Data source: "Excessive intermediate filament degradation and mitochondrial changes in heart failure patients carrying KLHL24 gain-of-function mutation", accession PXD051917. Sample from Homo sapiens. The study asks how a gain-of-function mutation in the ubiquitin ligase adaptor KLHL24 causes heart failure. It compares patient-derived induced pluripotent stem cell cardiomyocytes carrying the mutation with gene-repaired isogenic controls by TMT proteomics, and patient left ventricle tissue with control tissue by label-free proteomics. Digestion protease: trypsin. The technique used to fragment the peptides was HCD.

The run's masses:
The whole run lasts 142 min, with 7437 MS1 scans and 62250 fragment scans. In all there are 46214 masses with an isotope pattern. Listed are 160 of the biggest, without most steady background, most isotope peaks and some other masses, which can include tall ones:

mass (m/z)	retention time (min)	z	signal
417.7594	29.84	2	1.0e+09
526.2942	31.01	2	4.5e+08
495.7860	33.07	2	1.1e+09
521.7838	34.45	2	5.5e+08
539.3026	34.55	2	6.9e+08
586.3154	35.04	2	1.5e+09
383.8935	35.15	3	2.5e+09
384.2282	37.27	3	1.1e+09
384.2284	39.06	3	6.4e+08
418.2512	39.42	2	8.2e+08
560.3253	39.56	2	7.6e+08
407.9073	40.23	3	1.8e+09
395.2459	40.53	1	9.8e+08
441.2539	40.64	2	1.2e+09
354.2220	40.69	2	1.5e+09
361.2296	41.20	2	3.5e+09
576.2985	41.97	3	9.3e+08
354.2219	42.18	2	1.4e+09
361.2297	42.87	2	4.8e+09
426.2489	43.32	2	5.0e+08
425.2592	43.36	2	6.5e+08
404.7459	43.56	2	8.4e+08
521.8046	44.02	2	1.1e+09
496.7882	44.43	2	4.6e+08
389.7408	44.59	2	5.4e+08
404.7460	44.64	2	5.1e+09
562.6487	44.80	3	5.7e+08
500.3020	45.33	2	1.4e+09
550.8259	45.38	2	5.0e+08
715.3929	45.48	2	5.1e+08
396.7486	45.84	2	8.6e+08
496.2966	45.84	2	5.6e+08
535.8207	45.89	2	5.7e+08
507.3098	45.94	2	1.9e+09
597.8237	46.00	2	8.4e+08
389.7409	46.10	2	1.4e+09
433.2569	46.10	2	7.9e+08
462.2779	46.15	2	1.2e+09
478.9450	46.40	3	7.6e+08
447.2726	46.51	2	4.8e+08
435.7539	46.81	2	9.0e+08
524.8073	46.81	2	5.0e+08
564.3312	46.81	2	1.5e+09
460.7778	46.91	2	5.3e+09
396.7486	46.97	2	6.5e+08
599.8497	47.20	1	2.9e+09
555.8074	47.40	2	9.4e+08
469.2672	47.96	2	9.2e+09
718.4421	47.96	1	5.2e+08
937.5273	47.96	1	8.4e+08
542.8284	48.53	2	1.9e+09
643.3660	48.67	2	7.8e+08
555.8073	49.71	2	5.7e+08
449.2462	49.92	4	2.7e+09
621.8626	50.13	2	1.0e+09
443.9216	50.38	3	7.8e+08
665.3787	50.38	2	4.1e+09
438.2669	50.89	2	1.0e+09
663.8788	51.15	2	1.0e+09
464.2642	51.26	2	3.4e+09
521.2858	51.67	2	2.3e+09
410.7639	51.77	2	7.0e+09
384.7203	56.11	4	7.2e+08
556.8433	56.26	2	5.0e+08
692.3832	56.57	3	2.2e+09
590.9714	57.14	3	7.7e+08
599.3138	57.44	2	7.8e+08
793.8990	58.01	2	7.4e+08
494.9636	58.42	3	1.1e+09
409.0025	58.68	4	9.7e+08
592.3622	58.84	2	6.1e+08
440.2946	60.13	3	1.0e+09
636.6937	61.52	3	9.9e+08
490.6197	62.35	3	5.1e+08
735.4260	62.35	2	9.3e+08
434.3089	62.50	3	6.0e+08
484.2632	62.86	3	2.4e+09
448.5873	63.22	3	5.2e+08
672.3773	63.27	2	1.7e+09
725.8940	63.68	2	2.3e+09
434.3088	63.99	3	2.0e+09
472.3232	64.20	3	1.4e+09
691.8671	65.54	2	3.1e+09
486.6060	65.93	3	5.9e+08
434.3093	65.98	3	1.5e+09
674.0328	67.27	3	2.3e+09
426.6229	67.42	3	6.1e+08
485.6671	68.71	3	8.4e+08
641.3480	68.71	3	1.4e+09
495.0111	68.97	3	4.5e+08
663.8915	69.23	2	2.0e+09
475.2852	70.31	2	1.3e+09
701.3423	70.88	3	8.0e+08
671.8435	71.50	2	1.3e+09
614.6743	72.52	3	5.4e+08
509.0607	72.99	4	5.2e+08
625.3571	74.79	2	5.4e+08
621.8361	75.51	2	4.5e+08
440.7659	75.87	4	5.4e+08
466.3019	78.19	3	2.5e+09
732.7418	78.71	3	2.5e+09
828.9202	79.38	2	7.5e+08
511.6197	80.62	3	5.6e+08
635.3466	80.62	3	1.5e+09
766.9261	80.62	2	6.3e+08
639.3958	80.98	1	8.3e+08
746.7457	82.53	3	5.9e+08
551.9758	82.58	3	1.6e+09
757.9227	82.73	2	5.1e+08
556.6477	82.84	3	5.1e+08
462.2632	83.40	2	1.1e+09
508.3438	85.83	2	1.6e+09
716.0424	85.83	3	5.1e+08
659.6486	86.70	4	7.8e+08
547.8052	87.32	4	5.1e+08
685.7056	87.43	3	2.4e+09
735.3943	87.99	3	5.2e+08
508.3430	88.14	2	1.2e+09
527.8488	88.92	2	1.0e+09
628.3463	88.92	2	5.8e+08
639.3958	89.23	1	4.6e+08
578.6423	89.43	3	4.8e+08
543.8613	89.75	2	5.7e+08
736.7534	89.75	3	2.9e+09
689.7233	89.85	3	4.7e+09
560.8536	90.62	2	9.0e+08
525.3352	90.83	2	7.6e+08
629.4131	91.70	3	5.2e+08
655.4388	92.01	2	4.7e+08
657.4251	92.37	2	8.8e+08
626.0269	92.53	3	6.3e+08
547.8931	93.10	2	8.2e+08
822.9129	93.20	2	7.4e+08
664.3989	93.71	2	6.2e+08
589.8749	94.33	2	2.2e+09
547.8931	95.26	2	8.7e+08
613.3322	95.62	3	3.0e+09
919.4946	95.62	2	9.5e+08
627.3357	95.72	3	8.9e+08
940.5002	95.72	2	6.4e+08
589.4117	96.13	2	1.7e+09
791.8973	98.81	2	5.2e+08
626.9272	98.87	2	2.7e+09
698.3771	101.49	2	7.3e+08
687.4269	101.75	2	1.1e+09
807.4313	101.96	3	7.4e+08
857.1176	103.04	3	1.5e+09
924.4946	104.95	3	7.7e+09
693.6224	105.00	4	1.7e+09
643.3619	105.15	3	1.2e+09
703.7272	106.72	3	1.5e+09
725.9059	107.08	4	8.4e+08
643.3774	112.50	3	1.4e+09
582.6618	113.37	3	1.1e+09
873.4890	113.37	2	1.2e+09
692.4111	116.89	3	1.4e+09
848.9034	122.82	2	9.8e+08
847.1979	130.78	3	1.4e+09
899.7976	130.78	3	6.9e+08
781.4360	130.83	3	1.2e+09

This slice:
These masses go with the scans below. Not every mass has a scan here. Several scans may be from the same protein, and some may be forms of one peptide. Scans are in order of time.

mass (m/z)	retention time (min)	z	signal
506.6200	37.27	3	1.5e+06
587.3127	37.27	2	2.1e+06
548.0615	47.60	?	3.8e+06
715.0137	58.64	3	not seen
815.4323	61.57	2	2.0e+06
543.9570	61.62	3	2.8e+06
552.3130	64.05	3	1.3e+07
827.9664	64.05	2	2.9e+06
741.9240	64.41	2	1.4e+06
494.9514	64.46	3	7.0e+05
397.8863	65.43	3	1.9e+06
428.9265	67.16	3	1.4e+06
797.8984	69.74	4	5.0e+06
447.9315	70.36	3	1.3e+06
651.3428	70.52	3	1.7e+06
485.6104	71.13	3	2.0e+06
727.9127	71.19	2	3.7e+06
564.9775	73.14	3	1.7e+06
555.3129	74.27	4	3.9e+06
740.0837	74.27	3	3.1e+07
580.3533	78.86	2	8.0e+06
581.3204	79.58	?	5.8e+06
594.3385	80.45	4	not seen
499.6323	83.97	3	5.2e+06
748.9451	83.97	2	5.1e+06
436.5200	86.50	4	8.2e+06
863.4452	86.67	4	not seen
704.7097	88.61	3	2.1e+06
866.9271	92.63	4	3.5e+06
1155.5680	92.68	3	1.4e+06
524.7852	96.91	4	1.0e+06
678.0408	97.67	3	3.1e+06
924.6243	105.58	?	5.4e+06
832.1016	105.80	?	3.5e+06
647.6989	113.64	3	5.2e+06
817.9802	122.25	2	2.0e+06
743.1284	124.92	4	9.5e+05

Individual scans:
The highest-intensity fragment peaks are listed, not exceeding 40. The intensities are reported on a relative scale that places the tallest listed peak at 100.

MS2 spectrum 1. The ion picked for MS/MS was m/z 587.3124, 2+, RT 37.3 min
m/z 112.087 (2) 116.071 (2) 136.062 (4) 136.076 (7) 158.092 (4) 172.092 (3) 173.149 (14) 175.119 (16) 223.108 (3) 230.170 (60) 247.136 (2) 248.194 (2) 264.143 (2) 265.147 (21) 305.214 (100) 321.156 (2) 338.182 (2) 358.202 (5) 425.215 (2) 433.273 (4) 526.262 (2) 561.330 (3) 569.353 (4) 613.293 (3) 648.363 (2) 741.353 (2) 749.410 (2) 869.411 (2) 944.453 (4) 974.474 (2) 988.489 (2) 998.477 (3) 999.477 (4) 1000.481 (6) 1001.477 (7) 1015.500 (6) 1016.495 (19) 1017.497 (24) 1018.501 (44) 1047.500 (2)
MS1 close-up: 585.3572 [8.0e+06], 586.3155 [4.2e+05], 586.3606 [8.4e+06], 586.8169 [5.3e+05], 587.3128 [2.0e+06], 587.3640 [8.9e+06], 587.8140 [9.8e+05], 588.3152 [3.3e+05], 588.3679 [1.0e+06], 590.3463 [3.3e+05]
Call: (+304.21)-QQSTSYR
Conf.: 0.90
Explained peaks:
175.119 y1 +R
338.182 y2 +Y
425.215 y3 +S
526.262 y4 +T
613.293 y5 +S
741.353 y6 +Q
433.273 b1 +(+304.21)-Q
561.330 b2 +Q
648.363 b3 +S
749.410 b4 +T
158.092 y1-NH3
321.156 y2-NH3
112.087 imm(R-NH3)
136.076 imm(Y)
305.214 whole tag

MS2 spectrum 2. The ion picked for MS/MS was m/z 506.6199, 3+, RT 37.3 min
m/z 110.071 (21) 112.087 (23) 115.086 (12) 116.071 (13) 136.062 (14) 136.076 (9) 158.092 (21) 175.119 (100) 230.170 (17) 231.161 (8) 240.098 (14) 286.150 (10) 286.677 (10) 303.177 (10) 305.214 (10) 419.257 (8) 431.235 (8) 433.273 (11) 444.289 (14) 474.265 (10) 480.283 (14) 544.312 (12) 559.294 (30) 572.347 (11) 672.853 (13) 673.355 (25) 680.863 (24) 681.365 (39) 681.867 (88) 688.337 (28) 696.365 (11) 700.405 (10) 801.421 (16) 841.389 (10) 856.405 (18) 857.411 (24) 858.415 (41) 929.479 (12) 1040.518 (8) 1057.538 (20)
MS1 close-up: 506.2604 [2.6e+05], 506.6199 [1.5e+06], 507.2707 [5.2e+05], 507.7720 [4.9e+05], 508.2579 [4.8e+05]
Call: (+304.21)-RQQLEQQQR
Conf.: 0.99
Explained peaks:
175.119 y1 +R
303.177 y2 +Q
431.235 y3 +Q
559.294 y4 +Q
688.337 y5 +E
801.421 y6 +L
929.479 y7 +Q
1057.538 y8 +Q
231.161 b1 2+ +(+304.21)-R
480.283 b5 2+
544.312 b6 2+ +Q
158.092 y1-NH3
286.150 y2-NH3
1040.518 y8-NH3
572.347 b2-NH3
286.677 b2-NH3 2+
700.405 b3-NH3
112.087 imm(R-NH3)
305.214 whole tag

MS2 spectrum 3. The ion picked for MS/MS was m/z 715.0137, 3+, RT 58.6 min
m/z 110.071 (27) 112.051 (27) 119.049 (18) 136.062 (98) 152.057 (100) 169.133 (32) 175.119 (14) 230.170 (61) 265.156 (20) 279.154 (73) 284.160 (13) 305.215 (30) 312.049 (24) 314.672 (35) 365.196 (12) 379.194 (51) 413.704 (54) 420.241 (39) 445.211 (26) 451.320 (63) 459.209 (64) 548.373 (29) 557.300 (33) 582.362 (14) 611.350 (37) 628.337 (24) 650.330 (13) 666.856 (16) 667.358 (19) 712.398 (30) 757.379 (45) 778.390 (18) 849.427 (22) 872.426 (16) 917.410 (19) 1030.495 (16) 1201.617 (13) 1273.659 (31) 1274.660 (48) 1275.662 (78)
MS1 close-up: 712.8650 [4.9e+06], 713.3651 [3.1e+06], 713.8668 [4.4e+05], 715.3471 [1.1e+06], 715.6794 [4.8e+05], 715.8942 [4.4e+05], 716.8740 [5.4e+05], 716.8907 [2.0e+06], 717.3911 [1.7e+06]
Call: (+304.21)-DHAEC(+57.02)PVSAC(+57.02)TC(+57.02)K(+304.21)
Conf.: 0.99
Explained peaks:
451.320 y1 +K(+304.21)
611.350 y2 +C(+57.02)
712.398 y3 +T
872.426 y4 +C(+57.02)
1030.495 y6 +SA
420.241 b1 +(+304.21)-D
557.300 b2 +H
279.154 b2 2+
628.337 b3 +A
314.672 b3 2+
757.379 b4 +E
379.194 b4 2+
917.410 b5 +C(+57.02)
459.209 b5 2+
284.160 internal PVS
110.071 imm(H)
305.215 whole tag

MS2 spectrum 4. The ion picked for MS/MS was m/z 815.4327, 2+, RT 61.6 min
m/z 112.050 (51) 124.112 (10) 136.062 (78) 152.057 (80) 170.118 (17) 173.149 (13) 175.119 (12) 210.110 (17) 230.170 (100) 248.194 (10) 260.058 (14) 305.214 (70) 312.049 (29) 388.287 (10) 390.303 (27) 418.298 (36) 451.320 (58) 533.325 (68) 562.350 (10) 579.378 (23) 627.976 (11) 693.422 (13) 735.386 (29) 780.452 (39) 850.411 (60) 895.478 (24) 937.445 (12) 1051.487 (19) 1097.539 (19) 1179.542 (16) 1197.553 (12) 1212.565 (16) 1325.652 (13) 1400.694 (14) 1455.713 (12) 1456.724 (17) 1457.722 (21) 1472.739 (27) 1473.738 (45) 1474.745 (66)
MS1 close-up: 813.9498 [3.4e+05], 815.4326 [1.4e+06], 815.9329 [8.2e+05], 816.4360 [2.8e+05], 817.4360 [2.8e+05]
Call: (+304.21)-LDSDDSNQK(+304.21)
Conf.: 0.99
Explained peaks:
451.320 y1 +K(+304.21)
579.378 y2 +Q
693.422 y3 +N
780.452 y4 +S
895.478 y5 +D
1097.539 y7 +SD
1212.565 y8 +D
418.298 b1 +(+304.21)-L
533.325 b2 +D
735.386 b4 +SD
850.411 b5 +D
937.445 b6 +S
1051.487 b7 +N
1179.542 b8 +Q
562.350 y2-NH3
390.303 a1
305.214 whole tag

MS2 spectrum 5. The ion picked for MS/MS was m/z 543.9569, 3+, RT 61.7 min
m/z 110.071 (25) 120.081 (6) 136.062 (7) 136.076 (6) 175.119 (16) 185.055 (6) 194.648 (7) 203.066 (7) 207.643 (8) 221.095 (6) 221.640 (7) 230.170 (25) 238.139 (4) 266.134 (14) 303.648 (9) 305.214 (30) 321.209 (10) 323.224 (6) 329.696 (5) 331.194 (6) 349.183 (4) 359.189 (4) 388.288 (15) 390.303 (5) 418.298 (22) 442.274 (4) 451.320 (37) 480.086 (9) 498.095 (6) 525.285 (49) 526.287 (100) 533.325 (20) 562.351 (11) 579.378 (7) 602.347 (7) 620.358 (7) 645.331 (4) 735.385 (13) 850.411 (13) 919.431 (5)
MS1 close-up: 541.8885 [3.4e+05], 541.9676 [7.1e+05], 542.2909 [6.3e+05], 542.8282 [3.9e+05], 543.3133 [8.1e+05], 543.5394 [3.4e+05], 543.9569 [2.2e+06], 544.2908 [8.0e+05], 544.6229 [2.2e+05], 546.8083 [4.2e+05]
The same neutral mass as scan 4, in a different charge state and at about the same time. Shared peaks include that scan's b1, b2, b4, b5, y1 and y2.
Call: (+304.21)-LDSDDSNQK(+304.21)
Conf.: 0.99
Explained peaks:
451.320 y1 +K(+304.21)
579.378 y2 +Q
418.298 b1 +(+304.21)-L
533.325 b2 +D
620.358 b3 +S
735.385 b4 +D
850.411 b5 +D
562.351 y2-NH3
602.347 b3-H2O
919.431 b6-H2O
390.303 a1
305.214 whole tag

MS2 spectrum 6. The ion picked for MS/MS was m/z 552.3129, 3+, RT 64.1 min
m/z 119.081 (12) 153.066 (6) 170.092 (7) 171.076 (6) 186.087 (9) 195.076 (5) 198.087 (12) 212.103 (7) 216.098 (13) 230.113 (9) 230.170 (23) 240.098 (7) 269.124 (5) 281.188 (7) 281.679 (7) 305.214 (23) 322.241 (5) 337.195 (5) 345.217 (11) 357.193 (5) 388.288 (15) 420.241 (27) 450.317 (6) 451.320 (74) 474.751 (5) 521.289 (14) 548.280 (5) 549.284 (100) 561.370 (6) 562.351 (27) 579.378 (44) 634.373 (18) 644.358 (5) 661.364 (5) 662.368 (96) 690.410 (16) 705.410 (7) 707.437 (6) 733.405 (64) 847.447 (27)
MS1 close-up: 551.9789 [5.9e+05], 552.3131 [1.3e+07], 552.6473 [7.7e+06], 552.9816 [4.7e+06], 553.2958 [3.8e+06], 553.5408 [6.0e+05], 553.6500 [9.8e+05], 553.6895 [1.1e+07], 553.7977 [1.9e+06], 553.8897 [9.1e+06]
Call: (+304.21)-DELANTQQK(+304.21)
Conf.: 0.99
Explained peaks:
451.320 y1 +K(+304.21)
579.378 y2 +Q
707.437 y3 +Q
420.241 b1 +(+304.21)-D
549.284 b2 +E
662.368 b3 +L
733.405 b4 +A
847.447 b5 +N
561.370 y2-H2O
562.351 y2-NH3
281.679 y2-NH3 2+
690.410 y3-NH3
644.358 b3-H2O
521.289 a2
634.373 a3
705.410 a4
186.087 internal AN
198.087 internal NT-H2O
212.103 internal TQ-H2O
216.098 internal NT
230.113 internal TQ
305.214 whole tag

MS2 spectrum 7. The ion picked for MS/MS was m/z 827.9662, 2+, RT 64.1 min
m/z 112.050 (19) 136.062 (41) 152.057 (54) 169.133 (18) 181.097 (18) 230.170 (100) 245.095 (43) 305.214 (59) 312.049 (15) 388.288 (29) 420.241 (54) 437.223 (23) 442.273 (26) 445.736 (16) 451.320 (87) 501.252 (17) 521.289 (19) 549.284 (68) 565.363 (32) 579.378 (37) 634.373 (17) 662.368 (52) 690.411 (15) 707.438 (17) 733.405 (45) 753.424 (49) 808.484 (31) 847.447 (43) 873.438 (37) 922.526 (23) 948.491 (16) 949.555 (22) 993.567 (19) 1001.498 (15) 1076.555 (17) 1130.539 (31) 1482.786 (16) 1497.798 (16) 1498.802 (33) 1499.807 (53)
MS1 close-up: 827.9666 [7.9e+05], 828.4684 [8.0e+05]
Same neutral mass as scan 6, at another charge and at about the same time. Shared peaks include that scan's b1, b2, b3, b4, b5, y1, y2 and y3.
Call: (+304.21)-DELANTQQK(+304.21)
Conf.: 0.99
Explained peaks:
451.320 y1 +K(+304.21)
579.378 y2 +Q
707.438 y3 +Q
808.484 y4 +T
922.526 y5 +N
993.567 y6 +A
420.241 b1 +(+304.21)-D
549.284 b2 +E
662.368 b3 +L
733.405 b4 +A
847.447 b5 +N
948.491 b6 +T
1076.555 b7 +Q
690.411 y3-NH3
521.289 a2
634.373 a3
305.214 whole tag

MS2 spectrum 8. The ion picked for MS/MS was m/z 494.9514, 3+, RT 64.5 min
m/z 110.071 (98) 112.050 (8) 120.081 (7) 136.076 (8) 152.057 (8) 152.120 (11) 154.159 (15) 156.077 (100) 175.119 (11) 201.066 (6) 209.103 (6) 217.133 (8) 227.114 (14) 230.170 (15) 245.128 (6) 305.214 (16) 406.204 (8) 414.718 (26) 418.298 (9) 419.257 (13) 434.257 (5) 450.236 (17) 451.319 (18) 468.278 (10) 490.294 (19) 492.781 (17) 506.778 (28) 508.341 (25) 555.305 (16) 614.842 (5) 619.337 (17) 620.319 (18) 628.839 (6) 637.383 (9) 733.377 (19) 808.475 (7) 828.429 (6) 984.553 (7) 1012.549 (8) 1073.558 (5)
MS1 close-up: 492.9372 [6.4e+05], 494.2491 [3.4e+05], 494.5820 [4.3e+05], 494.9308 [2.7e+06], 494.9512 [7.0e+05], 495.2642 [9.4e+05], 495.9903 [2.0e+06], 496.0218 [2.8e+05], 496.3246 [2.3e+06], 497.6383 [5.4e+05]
Call: (+304.21)-NAENLEGK(+304.21)
Conf.: 0.99
Explained peaks:
451.319 y1 +K(+304.21)
508.341 y2 +G
637.383 y3 +E
419.257 b1 +(+304.21)-N
490.294 b2 +A
619.337 b3 +E
733.377 b4 +N
305.214 whole tag

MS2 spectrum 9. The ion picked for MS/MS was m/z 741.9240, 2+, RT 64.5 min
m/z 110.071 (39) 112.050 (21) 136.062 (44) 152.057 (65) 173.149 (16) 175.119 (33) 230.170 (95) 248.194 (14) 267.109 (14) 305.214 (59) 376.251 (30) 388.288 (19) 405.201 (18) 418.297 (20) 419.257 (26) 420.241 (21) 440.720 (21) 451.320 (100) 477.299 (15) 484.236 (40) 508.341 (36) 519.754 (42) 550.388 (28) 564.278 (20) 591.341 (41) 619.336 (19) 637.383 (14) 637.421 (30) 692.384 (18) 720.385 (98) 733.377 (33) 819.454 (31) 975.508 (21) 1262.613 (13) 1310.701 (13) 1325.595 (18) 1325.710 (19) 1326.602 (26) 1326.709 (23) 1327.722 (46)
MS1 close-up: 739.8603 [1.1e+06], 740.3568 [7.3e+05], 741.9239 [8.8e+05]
Same neutral mass as scan 8, at another charge and at about the same time. Recurring here: that scan's b1, b3, b4, y1, y2 and y3.
Call: (+304.21)-NAENLEGK(+304.21)
Conf.: 0.99
Explained peaks:
451.320 y1 +K(+304.21)
508.341 y2 +G
637.383 y3 +E
419.257 b1 +(+304.21)-N
619.336 b3 +AE
733.377 b4 +N
975.508 b6 +LE
591.341 a3
305.214 whole tag

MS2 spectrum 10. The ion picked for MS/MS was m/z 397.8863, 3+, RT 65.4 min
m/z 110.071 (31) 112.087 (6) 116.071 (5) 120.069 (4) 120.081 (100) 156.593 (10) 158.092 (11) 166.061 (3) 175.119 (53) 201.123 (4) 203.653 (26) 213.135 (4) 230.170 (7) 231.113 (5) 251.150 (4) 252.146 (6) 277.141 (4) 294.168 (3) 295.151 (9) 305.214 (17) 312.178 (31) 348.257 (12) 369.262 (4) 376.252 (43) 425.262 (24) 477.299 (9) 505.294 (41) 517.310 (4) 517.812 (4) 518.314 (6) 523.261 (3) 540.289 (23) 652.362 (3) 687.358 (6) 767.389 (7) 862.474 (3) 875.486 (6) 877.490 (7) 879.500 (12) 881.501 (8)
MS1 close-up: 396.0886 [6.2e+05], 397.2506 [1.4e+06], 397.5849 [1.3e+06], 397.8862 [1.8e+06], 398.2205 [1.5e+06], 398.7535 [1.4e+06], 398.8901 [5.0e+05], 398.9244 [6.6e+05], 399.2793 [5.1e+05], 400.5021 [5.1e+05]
Call: (+304.21)-AEFDIHR
Conf.: 0.99
Explained peaks:
175.119 y1 +R
312.178 y2 +H
156.593 y2 2+
425.262 y3 +I
213.135 y3 2+
540.289 y4 +D
687.358 y5 +F
376.252 b1 +(+304.21)-A
505.294 b2 +E
652.362 b3 +F
767.389 b4 +D
158.092 y1-NH3
294.168 y2-H2O
295.151 y2-NH3
523.261 y4-NH3
348.257 a1
477.299 a2
251.150 internal IH
110.071 imm(H)
112.087 imm(R-NH3)
120.081 imm(F)
305.214 whole tag

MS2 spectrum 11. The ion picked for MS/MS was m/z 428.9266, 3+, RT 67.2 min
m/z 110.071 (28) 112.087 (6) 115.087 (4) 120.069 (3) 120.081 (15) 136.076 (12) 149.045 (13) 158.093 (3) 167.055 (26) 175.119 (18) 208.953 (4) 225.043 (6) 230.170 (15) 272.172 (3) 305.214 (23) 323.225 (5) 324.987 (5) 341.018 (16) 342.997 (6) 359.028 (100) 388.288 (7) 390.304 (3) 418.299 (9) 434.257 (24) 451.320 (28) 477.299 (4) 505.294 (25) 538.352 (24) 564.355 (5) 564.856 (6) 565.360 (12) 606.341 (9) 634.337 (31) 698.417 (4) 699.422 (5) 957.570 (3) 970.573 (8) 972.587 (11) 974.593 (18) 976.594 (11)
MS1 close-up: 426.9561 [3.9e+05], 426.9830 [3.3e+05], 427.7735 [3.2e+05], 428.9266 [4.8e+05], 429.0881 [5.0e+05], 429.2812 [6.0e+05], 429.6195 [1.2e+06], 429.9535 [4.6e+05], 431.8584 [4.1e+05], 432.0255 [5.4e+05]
Call: no confident match

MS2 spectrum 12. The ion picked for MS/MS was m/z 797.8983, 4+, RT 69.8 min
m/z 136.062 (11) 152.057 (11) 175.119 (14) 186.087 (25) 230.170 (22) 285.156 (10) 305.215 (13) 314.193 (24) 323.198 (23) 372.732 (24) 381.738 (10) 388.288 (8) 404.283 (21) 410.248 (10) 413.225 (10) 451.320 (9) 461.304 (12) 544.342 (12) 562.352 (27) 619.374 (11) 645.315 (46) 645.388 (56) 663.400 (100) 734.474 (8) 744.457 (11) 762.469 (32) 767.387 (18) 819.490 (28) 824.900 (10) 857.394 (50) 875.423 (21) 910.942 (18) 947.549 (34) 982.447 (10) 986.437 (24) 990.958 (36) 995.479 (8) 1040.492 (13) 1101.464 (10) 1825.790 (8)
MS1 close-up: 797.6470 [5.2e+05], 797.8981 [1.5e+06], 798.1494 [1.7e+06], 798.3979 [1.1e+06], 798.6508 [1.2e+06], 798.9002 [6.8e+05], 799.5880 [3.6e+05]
Call: unidentified

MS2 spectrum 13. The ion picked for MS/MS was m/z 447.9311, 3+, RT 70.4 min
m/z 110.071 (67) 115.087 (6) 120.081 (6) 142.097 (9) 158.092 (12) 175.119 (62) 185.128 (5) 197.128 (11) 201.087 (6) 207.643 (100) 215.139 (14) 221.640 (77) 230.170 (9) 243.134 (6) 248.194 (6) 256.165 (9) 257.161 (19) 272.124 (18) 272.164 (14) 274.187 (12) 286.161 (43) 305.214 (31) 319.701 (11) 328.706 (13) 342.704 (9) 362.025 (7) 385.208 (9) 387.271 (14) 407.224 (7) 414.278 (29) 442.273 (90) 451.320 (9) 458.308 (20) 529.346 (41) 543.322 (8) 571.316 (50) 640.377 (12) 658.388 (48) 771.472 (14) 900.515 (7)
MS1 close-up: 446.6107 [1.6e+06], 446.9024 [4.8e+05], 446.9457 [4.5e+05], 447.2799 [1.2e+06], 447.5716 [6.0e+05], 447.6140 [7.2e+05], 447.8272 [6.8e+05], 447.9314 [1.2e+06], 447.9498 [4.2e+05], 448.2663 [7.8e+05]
Call: (+304.21)-HEIEAAIVR
Conf.: 0.99
Explained peaks:
175.119 y1 +R
274.187 y2 +V
387.271 y3 +I
458.308 y4 +A
529.346 y5 +A
658.388 y6 +E
771.472 y7 +I
900.515 y8 +E
442.273 b1 +(+304.21)-H
221.640 b1 2+
571.316 b2 +E
286.161 b2 2+
342.704 b3 2+ +I
407.224 b4 2+ +E
158.092 y1-NH3
257.161 y2-NH3
640.377 y6-H2O
414.278 a1
543.322 a2
185.128 internal AI
201.087 internal EA
215.139 internal EI-CO
243.134 internal EI
256.165 internal AAI
272.124 internal EAA
385.208 internal IEAA
110.071 imm(H)
305.214 whole tag

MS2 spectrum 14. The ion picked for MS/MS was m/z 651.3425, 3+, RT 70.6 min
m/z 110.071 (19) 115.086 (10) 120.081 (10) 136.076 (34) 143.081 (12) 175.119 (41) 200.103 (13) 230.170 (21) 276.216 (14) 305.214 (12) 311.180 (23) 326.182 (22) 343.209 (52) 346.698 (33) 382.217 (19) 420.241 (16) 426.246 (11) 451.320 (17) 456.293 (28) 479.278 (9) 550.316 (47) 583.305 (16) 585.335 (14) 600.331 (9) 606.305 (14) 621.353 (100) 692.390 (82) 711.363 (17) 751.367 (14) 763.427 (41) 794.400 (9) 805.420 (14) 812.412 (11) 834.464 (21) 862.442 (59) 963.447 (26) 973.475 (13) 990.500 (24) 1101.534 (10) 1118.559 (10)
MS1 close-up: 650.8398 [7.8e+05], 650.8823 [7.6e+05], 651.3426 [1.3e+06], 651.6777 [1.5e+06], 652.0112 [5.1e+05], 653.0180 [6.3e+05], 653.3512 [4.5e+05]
Call: (+304.21)-SSAAAAAQQGGYEIPAR
Conf.: 0.99
Explained peaks:
175.119 y1 +R
343.209 y3 +PA
456.293 y4 +I
585.335 y5 +E
805.420 y7 +GY
862.442 y8 +G
990.500 y9 +Q
1118.559 y10 +Q
479.278 b2 +(+304.21)-SS
550.316 b3 +A
621.353 b4 +A
692.390 b5 +A
763.427 b6 +A
834.464 b7 +A
326.182 y3-NH3
973.475 y9-NH3
1101.534 y10-NH3
115.086 internal AA-CO
143.081 internal AA
200.103 internal AQ
136.076 imm(Y)
305.214 whole tag

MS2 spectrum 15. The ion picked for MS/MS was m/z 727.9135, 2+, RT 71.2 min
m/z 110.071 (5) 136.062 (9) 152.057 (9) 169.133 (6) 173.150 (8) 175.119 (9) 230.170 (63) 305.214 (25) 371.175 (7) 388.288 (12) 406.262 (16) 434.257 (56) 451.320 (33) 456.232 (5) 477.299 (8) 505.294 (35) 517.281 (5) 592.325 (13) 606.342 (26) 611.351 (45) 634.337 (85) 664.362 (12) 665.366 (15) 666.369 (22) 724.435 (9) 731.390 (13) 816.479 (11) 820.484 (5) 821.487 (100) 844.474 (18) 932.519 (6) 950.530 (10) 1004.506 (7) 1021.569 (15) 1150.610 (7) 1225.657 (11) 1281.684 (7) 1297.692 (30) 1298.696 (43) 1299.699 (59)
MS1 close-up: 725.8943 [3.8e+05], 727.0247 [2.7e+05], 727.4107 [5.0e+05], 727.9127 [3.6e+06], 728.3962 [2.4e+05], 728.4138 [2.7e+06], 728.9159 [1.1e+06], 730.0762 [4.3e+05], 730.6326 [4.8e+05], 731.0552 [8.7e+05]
Call: (+304.21)-EAEPLC(+57.02)K(+304.21)
Conf.: 0.99
Explained peaks:
451.320 y1 +K(+304.21)
611.351 y2 +C(+57.02)
724.435 y3 +L
821.487 y4 +P
950.530 y5 +E
1021.569 y6 +A
434.257 b1 +(+304.21)-E
505.294 b2 +A
634.337 b3 +E
731.390 b4 +P
844.474 b5 +L
1004.506 b6 +C(+57.02)
932.519 y5-H2O
406.262 a1
477.299 a2
606.342 a3
816.479 a5
371.175 internal PLC(+57.02)
305.214 whole tag

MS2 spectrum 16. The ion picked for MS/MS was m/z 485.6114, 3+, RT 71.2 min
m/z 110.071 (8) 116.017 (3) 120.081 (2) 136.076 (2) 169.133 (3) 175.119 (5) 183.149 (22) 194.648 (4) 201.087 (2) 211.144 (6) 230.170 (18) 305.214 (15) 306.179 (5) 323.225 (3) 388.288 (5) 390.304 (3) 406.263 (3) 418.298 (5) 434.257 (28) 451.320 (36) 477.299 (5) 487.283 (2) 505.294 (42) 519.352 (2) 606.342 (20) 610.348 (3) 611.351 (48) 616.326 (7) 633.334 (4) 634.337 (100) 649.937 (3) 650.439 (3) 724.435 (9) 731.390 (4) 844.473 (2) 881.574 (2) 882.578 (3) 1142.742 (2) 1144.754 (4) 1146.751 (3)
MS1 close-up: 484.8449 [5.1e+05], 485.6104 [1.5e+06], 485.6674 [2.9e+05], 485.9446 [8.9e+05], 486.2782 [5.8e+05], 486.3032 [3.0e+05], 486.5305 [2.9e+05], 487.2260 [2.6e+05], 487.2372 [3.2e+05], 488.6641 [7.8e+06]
Same neutral mass as scan 15, in a different charge state and at about the same time. Shared peaks include that scan's b1, b2, b3, b4, b5, y1, y2 and y3.
Call: (+304.21)-EAEPLC(+57.02)K(+304.21)
Conf.: 0.99
Explained peaks:
451.320 y1 +K(+304.21)
611.351 y2 +C(+57.02)
306.179 y2 2+
724.435 y3 +L
434.257 b1 +(+304.21)-E
505.294 b2 +A
634.337 b3 +E
731.390 b4 +P
844.473 b5 +L
487.283 b2-H2O
616.326 b3-H2O
406.263 a1
477.299 a2
606.342 a3
183.149 internal PL-CO
201.087 internal AE
211.144 internal PL
305.214 whole tag

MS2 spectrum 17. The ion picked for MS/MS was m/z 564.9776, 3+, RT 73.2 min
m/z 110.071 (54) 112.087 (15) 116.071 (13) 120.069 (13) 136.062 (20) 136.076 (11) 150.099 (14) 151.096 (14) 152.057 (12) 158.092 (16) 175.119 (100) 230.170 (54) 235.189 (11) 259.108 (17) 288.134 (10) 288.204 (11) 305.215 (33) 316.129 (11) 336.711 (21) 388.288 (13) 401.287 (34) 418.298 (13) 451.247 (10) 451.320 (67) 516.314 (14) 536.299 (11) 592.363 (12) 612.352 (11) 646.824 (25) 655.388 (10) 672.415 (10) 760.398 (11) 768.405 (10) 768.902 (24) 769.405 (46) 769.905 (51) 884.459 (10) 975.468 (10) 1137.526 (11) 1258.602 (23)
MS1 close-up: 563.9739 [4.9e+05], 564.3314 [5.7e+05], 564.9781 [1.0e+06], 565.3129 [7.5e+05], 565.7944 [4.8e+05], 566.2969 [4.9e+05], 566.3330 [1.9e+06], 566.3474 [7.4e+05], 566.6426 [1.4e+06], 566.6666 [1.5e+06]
Call: (+304.21)-LSSAENDRDILR
Conf.: 0.99
Explained peaks:
175.119 y1 +R
288.204 y2 +L
401.287 y3 +I
516.314 y4 +D
672.415 y5 +R
336.711 y5 2+
451.247 y7 2+ +ND
418.298 b1 +(+304.21)-L
592.363 b3 +SS
646.824 b9 2+
158.092 y1-NH3
655.388 y5-NH3
884.459 y7-NH3
1258.602 y11-NH3
112.087 imm(R-NH3)
305.215 whole tag

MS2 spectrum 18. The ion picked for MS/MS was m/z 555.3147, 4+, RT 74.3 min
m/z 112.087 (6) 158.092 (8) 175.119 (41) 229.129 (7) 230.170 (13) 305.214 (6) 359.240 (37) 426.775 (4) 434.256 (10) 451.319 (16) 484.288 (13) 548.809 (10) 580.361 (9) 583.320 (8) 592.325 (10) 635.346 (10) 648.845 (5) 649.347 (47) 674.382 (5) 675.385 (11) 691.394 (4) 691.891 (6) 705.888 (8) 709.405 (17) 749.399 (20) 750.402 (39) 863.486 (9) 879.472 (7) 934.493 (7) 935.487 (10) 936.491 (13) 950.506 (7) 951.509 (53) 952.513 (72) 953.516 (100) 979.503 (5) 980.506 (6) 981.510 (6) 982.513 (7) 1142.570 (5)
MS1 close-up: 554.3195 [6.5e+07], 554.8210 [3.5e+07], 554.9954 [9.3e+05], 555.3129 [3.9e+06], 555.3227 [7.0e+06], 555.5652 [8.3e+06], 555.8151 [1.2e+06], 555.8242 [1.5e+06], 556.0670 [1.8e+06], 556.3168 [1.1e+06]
Call: (+304.21)-K(+304.21)DDESNLVEEK(+304.21)
Conf.: 0.99
Explained peaks:
451.319 y1 +K(+304.21)
580.361 y2 +E
709.405 y3 +E
426.775 b2 2+ +(+304.21)-K(+304.21)D
484.288 b3 2+ +D
548.809 b4 2+ +E
592.325 b5 2+ +S
649.347 b6 2+ +N
705.888 b7 2+ +L
691.394 y3-H2O
583.320 b5-H2O 2+
305.214 whole tag

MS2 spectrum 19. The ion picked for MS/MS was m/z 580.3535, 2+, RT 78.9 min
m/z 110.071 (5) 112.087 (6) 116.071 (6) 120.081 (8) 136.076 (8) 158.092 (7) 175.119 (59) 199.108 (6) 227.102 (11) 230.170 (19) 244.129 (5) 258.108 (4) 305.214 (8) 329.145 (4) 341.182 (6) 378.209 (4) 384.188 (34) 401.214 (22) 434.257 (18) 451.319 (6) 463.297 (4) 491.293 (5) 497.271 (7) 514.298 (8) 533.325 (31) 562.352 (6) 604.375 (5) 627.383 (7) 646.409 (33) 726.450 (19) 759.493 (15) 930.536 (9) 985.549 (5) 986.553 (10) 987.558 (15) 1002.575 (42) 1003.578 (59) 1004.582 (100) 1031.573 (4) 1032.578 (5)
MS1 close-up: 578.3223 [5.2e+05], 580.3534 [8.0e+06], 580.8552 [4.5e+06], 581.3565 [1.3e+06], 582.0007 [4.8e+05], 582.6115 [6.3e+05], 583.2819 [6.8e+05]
Call: (+304.21)-EVILPER
Conf.: 0.50
Next best: (+304.21)-EVIIPER, probability 0.50
The I/L forms fit the peaks equally well.
Explained peaks (first sequence):
175.119 y1 +R
401.214 y3 +PE
514.298 y4 +L
627.383 y5 +I
726.450 y6 +V
434.257 b1 +(+304.21)-E
533.325 b2 +V
646.409 b3 +I
759.493 b4 +L
158.092 y1-NH3
384.188 y3-NH3
497.271 y4-NH3
199.108 internal PE-CO
227.102 internal PE
112.087 imm(R-NH3)
305.214 whole tag

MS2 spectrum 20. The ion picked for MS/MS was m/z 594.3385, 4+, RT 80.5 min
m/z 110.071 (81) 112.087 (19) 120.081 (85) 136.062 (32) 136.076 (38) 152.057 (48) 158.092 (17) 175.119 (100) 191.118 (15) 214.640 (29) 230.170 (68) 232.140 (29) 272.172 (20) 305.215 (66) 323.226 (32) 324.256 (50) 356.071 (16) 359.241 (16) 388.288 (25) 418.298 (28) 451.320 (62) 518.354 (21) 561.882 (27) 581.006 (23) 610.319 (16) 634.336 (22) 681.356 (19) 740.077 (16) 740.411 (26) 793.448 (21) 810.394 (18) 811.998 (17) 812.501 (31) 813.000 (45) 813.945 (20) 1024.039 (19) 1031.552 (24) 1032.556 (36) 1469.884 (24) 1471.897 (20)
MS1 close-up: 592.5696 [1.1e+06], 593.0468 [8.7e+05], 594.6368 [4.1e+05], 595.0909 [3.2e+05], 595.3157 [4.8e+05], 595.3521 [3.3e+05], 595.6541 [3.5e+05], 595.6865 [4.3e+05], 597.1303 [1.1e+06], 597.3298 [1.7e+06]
Call: (+304.21)-VDDDRK(+304.21)HEIEAAIVR
Conf.: 0.60
Explained peaks:
175.119 y1 +R
1469.884 y10
581.006 y12 3+ +DR
634.336 b3 +(+304.21)-VDD
158.092 y1-NH3
812.501 internal K(+304.21)HEI
110.071 imm(H)
112.087 imm(R-NH3)
305.215 whole tag

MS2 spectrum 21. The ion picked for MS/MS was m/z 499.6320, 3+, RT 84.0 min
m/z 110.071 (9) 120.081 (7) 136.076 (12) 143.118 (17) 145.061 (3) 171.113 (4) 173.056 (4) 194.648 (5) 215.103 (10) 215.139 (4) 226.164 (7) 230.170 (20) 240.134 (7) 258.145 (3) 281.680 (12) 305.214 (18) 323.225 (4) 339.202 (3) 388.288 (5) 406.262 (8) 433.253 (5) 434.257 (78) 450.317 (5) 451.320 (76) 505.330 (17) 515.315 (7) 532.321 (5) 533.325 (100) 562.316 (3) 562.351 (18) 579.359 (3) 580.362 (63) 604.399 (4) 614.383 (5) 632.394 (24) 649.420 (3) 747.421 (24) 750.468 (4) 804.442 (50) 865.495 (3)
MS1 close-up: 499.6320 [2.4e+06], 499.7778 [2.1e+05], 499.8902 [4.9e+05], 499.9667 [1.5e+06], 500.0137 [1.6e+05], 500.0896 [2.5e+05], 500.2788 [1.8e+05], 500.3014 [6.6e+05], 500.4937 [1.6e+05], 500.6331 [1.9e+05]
Call: (+304.21)-EVVDGLEK(+304.21)
Conf.: 0.99
Explained peaks:
451.320 y1 +K(+304.21)
226.164 y1 2+
580.362 y2 +E
750.468 y4 +GL
865.495 y5 +D
433.253 y5 2+
532.321 y7 2+ +VV
434.257 b1 +(+304.21)-E
533.325 b2 +V
632.394 b3 +V
747.421 b4 +D
804.442 b5 +G
562.351 y2-H2O
281.680 y2-H2O 2+
515.315 b2-H2O
614.383 b3-H2O
406.262 a1
505.330 a2
604.399 a3
143.118 internal GL-CO
145.061 internal DG-CO
171.113 internal GL
173.056 internal DG
215.103 internal VD
305.214 whole tag

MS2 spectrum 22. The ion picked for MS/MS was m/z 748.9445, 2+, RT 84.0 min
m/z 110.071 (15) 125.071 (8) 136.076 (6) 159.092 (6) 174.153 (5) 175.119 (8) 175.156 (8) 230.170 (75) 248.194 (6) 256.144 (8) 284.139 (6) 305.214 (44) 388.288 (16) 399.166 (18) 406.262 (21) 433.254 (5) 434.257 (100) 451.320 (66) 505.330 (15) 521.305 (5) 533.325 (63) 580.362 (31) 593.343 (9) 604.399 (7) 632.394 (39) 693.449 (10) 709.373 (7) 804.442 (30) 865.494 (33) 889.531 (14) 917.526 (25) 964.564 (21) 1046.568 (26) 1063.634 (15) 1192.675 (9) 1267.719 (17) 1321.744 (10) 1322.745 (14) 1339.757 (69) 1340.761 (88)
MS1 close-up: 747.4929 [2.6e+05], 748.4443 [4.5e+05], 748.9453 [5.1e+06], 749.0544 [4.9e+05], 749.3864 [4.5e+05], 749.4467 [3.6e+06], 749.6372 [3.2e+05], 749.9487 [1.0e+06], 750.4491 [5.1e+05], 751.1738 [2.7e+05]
Same neutral mass as scan 21, at another charge and at about the same time. The peaks in common include scan 21's b1, b2, b3, b5, y1, y2, y5 and y5 2+.
Call: (+304.21)-EVVDGLEK(+304.21)
Conf.: 0.99
Explained peaks:
451.320 y1 +K(+304.21)
580.362 y2 +E
693.449 y3 +L
865.494 y5 +DG
433.254 y5 2+
964.564 y6 +V
1063.634 y7 +V
434.257 b1 +(+304.21)-E
533.325 b2 +V
632.394 b3 +V
804.442 b5 +DG
917.526 b6 +L
1046.568 b7 +E
406.262 a1
505.330 a2
604.399 a3
889.531 a6
305.214 whole tag

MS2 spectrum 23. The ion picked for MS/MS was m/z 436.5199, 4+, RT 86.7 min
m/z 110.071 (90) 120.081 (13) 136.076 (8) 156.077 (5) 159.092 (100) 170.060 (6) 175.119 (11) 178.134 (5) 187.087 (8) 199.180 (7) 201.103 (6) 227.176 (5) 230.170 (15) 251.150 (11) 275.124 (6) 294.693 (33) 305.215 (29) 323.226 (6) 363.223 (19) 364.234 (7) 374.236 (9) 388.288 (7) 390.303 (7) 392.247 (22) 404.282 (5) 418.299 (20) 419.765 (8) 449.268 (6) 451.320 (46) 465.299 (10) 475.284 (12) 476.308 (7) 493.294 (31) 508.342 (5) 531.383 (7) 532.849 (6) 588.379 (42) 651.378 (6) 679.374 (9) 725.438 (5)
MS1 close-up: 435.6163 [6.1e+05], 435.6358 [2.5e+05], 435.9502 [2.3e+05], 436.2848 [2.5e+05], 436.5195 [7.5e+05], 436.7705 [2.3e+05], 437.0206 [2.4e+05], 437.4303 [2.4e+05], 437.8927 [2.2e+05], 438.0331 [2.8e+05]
Call: (+304.21)-STWLILHHK(+304.21)
Conf.: 0.99
Explained peaks:
451.320 y1 +K(+304.21)
588.379 y2 +H
294.693 y2 2+
725.438 y3 +H
363.223 y3 2+
419.765 y4 2+ +L
476.308 y5 2+ +I
532.849 y6 2+ +L
392.247 b1 +(+304.21)-S
493.294 b2 +T
679.374 b3 +W
475.284 b2-H2O
465.299 a2
651.378 a3
199.180 internal LI-CO
227.176 internal LI
251.150 internal LH
275.124 internal HH
364.234 internal ILH
110.071 imm(H)
159.092 imm(W)
305.215 whole tag

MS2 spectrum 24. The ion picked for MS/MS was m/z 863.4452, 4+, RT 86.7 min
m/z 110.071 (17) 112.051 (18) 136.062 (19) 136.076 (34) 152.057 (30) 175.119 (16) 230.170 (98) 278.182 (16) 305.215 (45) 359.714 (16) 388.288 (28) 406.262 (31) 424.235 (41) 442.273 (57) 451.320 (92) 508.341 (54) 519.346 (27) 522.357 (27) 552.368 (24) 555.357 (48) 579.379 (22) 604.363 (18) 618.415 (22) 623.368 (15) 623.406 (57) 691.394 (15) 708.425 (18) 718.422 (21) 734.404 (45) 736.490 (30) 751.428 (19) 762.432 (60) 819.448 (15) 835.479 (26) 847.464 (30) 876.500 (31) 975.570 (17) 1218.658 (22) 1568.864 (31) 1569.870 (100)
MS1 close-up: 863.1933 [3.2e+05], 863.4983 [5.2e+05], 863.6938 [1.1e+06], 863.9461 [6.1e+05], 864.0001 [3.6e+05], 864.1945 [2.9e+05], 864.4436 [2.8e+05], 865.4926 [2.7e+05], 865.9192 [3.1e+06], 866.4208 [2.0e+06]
Call: (+304.21)-HLYEC(+57.02)TEEENDNSLEK(+304.21)DIATK(+304.21)
Conf.: 0.90
Explained peaks:
451.320 y1 +K(+304.21)
552.368 y2 +T
623.406 y3 +A
736.490 y4 +I
442.273 b1 +(+304.21)-H
555.357 b2 +L
278.182 b2 2+
718.422 b3 +Y
359.714 b3 2+
847.464 b4 +E
424.235 b4 2+
110.071 imm(H)
136.076 imm(Y)
305.215 whole tag

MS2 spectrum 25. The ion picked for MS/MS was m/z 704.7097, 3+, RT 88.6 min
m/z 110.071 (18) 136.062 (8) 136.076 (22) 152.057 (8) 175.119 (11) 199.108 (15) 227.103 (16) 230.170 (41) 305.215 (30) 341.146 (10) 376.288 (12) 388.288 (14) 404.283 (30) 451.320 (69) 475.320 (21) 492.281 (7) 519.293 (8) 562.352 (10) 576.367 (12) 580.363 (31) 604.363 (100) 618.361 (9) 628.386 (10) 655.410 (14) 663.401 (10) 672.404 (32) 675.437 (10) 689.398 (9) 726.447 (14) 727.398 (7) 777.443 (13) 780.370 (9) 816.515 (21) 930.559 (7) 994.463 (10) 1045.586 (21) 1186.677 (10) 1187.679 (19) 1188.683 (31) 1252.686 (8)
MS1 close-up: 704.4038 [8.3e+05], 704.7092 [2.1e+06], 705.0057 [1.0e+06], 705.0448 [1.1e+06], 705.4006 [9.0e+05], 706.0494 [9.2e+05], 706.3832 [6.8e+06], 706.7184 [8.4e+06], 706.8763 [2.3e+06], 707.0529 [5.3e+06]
Call: (+304.21)-VAEVLNDPENM(+15.99)EK(+304.21)
Conf.: 0.99
Explained peaks:
451.320 y1 +K(+304.21)
580.363 y2 +E
727.398 y3 +M(+15.99)
404.283 b1 +(+304.21)-V
475.320 b2 +A
604.363 b3 +E
816.515 b5 +VL
930.559 b6 +N
1045.586 b7 +D
562.352 y2-H2O
663.401 y3-CH4SO
777.443 y4-CH4SO
376.288 a1
576.367 a3
199.108 internal PE-CO
227.103 internal PE
341.146 internal PEN
305.215 whole tag

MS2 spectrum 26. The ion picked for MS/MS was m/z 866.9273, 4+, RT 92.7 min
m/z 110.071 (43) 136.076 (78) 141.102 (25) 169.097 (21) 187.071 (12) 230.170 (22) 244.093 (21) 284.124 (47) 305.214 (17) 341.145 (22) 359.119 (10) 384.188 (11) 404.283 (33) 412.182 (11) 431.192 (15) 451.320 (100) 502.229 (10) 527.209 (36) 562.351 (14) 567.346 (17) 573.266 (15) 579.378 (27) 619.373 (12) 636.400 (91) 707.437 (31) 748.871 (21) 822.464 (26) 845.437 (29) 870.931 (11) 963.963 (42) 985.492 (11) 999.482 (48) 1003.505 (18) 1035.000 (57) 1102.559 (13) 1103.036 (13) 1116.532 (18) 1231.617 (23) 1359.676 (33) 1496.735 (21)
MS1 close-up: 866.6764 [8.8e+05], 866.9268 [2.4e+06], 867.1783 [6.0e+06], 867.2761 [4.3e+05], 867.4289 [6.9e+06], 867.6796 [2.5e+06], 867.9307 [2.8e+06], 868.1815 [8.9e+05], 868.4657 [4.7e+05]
Call: (+304.21)-VYYDGTVEQHPFGEAAYPADGADAGQK(+304.21)
Conf.: 0.99
Explained peaks:
451.320 y1 +K(+304.21)
579.378 y2 +Q
636.400 y3 +G
707.437 y4 +A
822.464 y5 +D
404.283 b1 +(+304.21)-V
567.346 b2 +Y
845.437 b4 +YD
1003.505 b6 +GT
1231.617 b8 +VE
1359.676 b9 +Q
1496.735 b10 +H
748.871 b10 2+
870.931 b12 2+ +PF
963.963 b14 2+ +GE
999.482 b15 2+ +A
1035.000 b16 2+ +A
1116.532 b17 2+ +Y
562.351 y2-NH3
619.373 y3-NH3
985.492 b6-H2O
141.102 internal PA-CO
169.097 internal PA
187.071 internal GE
244.093 internal ADG
284.124 internal PAD
341.145 internal PADG
359.119 internal DGAD
412.182 internal PADGA
431.192 internal PFGE
502.229 internal PFGEA
527.209 internal PADGAD
573.266 internal PFGEAA
110.071 imm(H)
136.076 imm(Y)
305.214 whole tag

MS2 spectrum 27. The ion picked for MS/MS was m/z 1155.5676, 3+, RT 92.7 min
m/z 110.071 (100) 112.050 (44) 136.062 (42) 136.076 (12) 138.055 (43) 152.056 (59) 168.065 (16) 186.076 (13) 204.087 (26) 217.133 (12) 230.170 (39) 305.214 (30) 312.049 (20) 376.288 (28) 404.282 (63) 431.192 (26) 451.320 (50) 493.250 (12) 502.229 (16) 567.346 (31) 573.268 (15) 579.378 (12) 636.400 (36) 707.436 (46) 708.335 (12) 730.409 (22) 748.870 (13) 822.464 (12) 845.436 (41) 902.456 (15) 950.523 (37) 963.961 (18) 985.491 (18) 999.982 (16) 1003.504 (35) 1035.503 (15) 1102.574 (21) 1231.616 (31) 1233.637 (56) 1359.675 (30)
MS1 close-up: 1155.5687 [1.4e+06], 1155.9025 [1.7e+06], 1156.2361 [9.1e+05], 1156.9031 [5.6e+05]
The same neutral mass as scan 26, in a different charge state and at about the same time. Recurring here: scan 26's b9, b10 2+, b14 2+, y1, y2, y3, y4 and y5.
Call: (+304.21)-VYYDGTVEQHPFGEAAYPADGADAGQK(+304.21)
Conf.: 0.99
Explained peaks:
451.320 y1 +K(+304.21)
579.378 y2 +Q
636.400 y3 +G
707.436 y4 +A
822.464 y5 +D
950.523 y7 +GA
1233.637 y10 +PAD
404.282 b1 +(+304.21)-V
567.346 b2 +Y
730.409 b3 +Y
845.436 b4 +D
902.456 b5 +G
1003.504 b6 +T
1102.574 b7 +V
1231.616 b8 +E
1359.675 b9 +Q
748.870 b10 2+ +H
963.961 b14 2+
985.491 b6-H2O
376.288 a1
431.192 internal PFGE
502.229 internal PFGEA
573.268 internal PFGEAA
110.071 imm(H)
136.076 imm(Y)
305.214 whole tag

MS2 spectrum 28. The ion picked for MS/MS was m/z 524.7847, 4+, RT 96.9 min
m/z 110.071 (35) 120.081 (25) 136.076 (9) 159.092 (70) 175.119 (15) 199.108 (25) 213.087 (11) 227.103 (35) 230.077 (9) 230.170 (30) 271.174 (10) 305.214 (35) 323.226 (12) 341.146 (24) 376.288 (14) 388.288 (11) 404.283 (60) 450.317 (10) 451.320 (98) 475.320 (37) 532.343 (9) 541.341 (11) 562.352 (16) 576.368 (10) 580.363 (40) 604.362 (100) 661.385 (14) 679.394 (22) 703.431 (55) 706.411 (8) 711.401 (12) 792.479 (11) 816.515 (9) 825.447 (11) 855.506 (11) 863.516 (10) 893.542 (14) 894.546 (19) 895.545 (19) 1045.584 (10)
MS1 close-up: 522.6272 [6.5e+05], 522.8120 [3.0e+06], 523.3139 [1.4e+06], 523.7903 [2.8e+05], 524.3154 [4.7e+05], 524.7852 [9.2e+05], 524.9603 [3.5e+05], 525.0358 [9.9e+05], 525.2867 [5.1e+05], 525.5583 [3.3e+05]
Against scan 25, the neutral mass is about 16.00 Da lighter. Shared peaks include that scan's b1, b2, b3, b5, b7, y1 and y2. Shifted by that mass: scan 25's y3 to 711.401.
Call: (+304.21)-VAEVLNDPENMEK(+304.21)
Conf.: 0.99
Explained peaks:
451.320 y1 +K(+304.21)
580.363 y2 +E
711.401 y3 +M
825.447 y4 +N
404.283 b1 +(+304.21)-V
475.320 b2 +A
604.362 b3 +E
703.431 b4 +V
816.515 b5 +L
1045.584 b7 +ND
562.352 y2-H2O
376.288 a1
576.368 a3
199.108 internal PE-CO
213.087 internal DP
227.103 internal PE
230.077 internal ND
341.146 internal PEN
305.214 whole tag

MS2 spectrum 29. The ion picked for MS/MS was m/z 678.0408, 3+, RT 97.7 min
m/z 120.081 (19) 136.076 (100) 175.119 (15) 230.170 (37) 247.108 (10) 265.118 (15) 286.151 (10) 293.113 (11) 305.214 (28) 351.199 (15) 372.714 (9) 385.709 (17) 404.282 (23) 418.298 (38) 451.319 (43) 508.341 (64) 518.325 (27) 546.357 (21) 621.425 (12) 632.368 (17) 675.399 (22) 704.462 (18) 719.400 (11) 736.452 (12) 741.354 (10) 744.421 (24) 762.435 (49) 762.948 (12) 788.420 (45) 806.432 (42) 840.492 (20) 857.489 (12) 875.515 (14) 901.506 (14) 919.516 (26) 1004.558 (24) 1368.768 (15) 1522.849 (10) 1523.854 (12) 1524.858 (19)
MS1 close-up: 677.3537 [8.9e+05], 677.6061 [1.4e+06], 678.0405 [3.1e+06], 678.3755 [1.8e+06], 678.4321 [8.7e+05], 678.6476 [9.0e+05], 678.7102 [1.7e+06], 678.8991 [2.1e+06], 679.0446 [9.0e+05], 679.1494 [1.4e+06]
Call: (+304.21)-LQESIEYEDLGK(+304.21)
Conf.: 0.99
Explained peaks:
451.319 y1 +K(+304.21)
508.341 y2 +G
621.425 y3 +L
736.452 y4 +D
418.298 b1 +(+304.21)-L
546.357 b2 +Q
675.399 b3 +E
762.435 b4 +S
875.515 b5 +I
1004.558 b6 +E
744.421 b4-H2O
265.118 internal EY-CO
293.113 internal EY
136.076 imm(Y)
305.214 whole tag
Likely co-fragmented peptide: (+304.21)-VNNSSLIGVGYTQTLRPGVK(+304.21), charge 4, m/z 678.65; its peaks: b2 518.325, b3 632.368, y4 704.462, b4 719.400, b5 806.432, b6 919.516

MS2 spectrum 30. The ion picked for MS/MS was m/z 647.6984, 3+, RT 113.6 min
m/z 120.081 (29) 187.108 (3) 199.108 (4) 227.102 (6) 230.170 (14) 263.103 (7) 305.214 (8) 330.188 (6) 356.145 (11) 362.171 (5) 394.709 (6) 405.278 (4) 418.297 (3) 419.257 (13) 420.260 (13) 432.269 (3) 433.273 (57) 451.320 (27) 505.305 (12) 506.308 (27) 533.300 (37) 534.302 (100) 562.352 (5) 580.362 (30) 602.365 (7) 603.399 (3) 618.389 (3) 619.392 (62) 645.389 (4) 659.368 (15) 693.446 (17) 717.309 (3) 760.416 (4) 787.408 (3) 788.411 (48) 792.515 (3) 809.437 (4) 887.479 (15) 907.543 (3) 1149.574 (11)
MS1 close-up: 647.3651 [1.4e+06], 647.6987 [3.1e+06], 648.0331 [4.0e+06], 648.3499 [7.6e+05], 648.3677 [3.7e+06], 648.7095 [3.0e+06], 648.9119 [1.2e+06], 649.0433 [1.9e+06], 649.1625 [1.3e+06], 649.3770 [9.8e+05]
Call: (+304.21)-QPEEVFDVLEK(+304.21)
Conf.: 0.99
Explained peaks:
451.320 y1 +K(+304.21)
580.362 y2 +E
693.446 y3 +L
792.515 y4 +V
907.543 y5 +D
433.273 b1 +(+304.21)-Q
659.368 b3 +PE
788.411 b4 +E
887.479 b5 +V
1149.574 b7 +FD
562.352 y2-H2O
405.278 a1
760.416 a4
199.108 internal PE-CO
227.102 internal PE
263.103 internal FD
356.145 internal PEE
362.171 internal VFD
717.309 internal PEEVFD
120.081 imm(F)
305.214 whole tag

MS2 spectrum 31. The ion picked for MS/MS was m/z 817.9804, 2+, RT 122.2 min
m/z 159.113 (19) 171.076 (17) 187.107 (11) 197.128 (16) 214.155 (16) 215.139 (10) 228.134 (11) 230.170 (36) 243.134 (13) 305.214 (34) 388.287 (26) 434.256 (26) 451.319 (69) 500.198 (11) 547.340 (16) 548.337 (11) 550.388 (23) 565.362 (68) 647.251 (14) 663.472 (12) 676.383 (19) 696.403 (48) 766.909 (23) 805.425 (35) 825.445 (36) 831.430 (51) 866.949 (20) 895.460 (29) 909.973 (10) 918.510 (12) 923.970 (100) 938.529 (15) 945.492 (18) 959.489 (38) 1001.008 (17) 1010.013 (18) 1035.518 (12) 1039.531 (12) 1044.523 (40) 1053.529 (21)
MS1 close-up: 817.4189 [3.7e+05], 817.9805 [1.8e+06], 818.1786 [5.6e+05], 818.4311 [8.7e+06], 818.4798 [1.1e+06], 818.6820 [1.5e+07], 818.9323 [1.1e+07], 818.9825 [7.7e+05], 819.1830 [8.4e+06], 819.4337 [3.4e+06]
Call: (+42.01)-ATSSEEVLLIVK(+304.21)
Conf.: 0.90
Explained peaks:
451.319 y1 +K(+304.21)
550.388 y2 +V
663.472 y3 +I
647.251 b6
500.198 b5-H2O
187.107 a2
305.214 whole tag
Likely co-fragmented peptide: (+304.21)-ELEEISERLEEAGGATSVQIEMNK(+304.21), charge 4, m/z 818.43; its peaks: b2 547.340, y2 565.362, b3 676.383, y3 696.403, b4 805.425, y4 825.445, b5 918.510, y5 938.529

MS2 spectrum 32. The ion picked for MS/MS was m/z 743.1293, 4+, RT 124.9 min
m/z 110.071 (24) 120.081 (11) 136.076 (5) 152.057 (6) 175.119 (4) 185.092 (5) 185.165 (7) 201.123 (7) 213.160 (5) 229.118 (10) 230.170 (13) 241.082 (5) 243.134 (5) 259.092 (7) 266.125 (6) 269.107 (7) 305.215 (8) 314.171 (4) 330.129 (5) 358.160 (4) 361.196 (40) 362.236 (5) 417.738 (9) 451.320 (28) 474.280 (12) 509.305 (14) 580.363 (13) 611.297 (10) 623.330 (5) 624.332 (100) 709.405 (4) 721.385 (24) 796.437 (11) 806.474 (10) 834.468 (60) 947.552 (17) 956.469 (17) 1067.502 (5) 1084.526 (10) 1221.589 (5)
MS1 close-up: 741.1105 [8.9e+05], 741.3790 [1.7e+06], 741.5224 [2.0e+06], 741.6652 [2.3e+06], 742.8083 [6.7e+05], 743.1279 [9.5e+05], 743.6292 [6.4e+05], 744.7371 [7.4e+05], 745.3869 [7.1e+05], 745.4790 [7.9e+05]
Call: (+304.21)-GFDPLLVEEALEMHQC(+57.02)SEEK(+304.21)
Conf.: 0.99
Explained peaks:
451.320 y1 +K(+304.21)
580.363 y2 +E
709.405 y3 +E
796.437 y4 +S
956.469 y5 +C(+57.02)
1084.526 y6 +Q
1221.589 y7 +H
611.297 y7 2+
362.236 b1 +(+304.21)-G
509.305 b2 +F
624.332 b3 +D
721.385 b4 +P
834.468 b5 +L
947.552 b6 +L
1067.502 y6-NH3
806.474 a5
185.165 internal LV-CO
201.123 internal VE-CO
213.160 internal LV
229.118 internal VE
241.082 internal EE-H2O
243.134 internal LE
259.092 internal EE
266.125 internal HQ
269.107 internal MH
314.171 internal EAL
330.129 internal EEA
358.160 internal VEE
110.071 imm(H)
120.081 imm(F)
305.215 whole tag

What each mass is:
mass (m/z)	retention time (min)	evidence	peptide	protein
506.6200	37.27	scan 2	(+304.21)-RQQLEQQQR	TNIK
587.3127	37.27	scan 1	(+304.21)-QQSTSYR	TRIP11
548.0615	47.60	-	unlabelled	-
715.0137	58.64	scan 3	(+304.21)-DHAEC(+57.02)PVSAC(+57.02)TC(+57.02)K(+304.21)	MIOS
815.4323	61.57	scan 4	(+304.21)-LDSDDSNQK(+304.21)	UBAP1
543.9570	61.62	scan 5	(+304.21)-LDSDDSNQK(+304.21)	UBAP1
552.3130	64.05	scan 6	(+304.21)-DELANTQQK(+304.21)	KLC1
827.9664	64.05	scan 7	(+304.21)-DELANTQQK(+304.21)	KLC1
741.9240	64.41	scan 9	(+304.21)-NAENLEGK(+304.21)	TRIP11
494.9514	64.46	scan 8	(+304.21)-NAENLEGK(+304.21)	TRIP11
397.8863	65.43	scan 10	(+304.21)-AEFDIHR	MIOS
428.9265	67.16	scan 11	unlabelled	-
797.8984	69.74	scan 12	unlabelled	-
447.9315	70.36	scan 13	(+304.21)-HEIEAAIVR	CUL3
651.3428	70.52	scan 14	(+304.21)-SSAAAAAQQGGYEIPAR	KLC1
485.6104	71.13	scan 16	(+304.21)-EAEPLC(+57.02)K(+304.21)	KLC1 (or a close relative)
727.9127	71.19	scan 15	(+304.21)-EAEPLC(+57.02)K(+304.21)	KLC1 (or a close relative)
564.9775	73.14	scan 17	(+304.21)-LSSAENDRDILR	TRIP11
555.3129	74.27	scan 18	(+304.21)-K(+304.21)DDESNLVEEK(+304.21)	KLC1
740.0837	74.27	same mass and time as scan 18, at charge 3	(+304.21)-K(+304.21)DDESNLVEEK(+304.21)	KLC1
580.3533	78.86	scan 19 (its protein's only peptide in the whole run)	(+304.21)-EVILPER (I or L uncertain)	UBE2T (or a close relative) (rests on one peptide)
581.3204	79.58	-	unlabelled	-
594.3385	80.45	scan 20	(+304.21)-VDDDRK(+304.21)HEIEAAIVR (uncertain)	CUL3, if the peptide is right
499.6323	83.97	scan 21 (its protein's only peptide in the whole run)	(+304.21)-EVVDGLEK(+304.21)	COMT (rests on one peptide)
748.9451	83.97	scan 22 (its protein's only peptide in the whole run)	(+304.21)-EVVDGLEK(+304.21)	COMT (rests on one peptide)
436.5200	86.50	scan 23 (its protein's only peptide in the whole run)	(+304.21)-STWLILHHK(+304.21)	CYB5A (rests on one peptide)
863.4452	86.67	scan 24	(+304.21)-HLYEC(+57.02)TEEENDNSLEK(+304.21)DIATK(+304.21)	MIOS
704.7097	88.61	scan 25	(+304.21)-VAEVLNDPENM(+15.99)EK(+304.21)	KLC1
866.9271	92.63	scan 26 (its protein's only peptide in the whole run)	(+304.21)-VYYDGTVEQHPFGEAAYPADGADAGQK(+304.21)	C6orf120 (rests on one peptide)
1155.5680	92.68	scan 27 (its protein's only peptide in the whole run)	(+304.21)-VYYDGTVEQHPFGEAAYPADGADAGQK(+304.21)	C6orf120 (rests on one peptide)
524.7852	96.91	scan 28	(+304.21)-VAEVLNDPENMEK(+304.21)	KLC1
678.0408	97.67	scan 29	(+304.21)-LQESIEYEDLGK(+304.21)	GTF2H1
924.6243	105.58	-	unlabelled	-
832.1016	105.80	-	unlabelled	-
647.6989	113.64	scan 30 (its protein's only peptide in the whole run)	(+304.21)-QPEEVFDVLEK(+304.21)	STK3 (or a close relative) (rests on one peptide)
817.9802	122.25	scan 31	(+42.01)-ATSSEEVLLIVK(+304.21)	GTF2H1
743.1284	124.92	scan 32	(+304.21)-GFDPLLVEEALEMHQC(+57.02)SEEK(+304.21)	UBAP1

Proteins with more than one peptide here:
- Scans 1, 8, 9 and 17: 3 peptides of Thyroid receptor-interacting protein 11 (TRIP11, Q15643). These scans cover residues 91-97, 322-333 and 1708-1715 of its 1979 residues.
- Scans 3, 10 and 24: 3 peptides of GATOR2 complex protein MIOS (MIOS, Q9NXC5). These scans cover residues 373-393, 714-720 and 845-857 of its 875 residues.
- Scans 4, 5 and 32: 2 peptides of Ubiquitin-associated protein 1 (UBAP1, Q9NZ09). These scans cover residues 271-279 and 437-456 of its 502 residues.
- Scans 6, 7, 14, 15, 16, 18, 25 and 28: 5 peptides of Kinesin light chain 1 (KLC1, Q07866). These scans cover residues 58-68, 122-130, 196-212, 315-321 and 506-518 of its 573 residues. 1 of the peptides could also come from a close relative.
- Scans 29 and 31: 2 peptides of General transcription factor IIH subunit 1 (GTF2H1, P32780). These scans cover residues 2-13 and 354-365 of its 548 residues.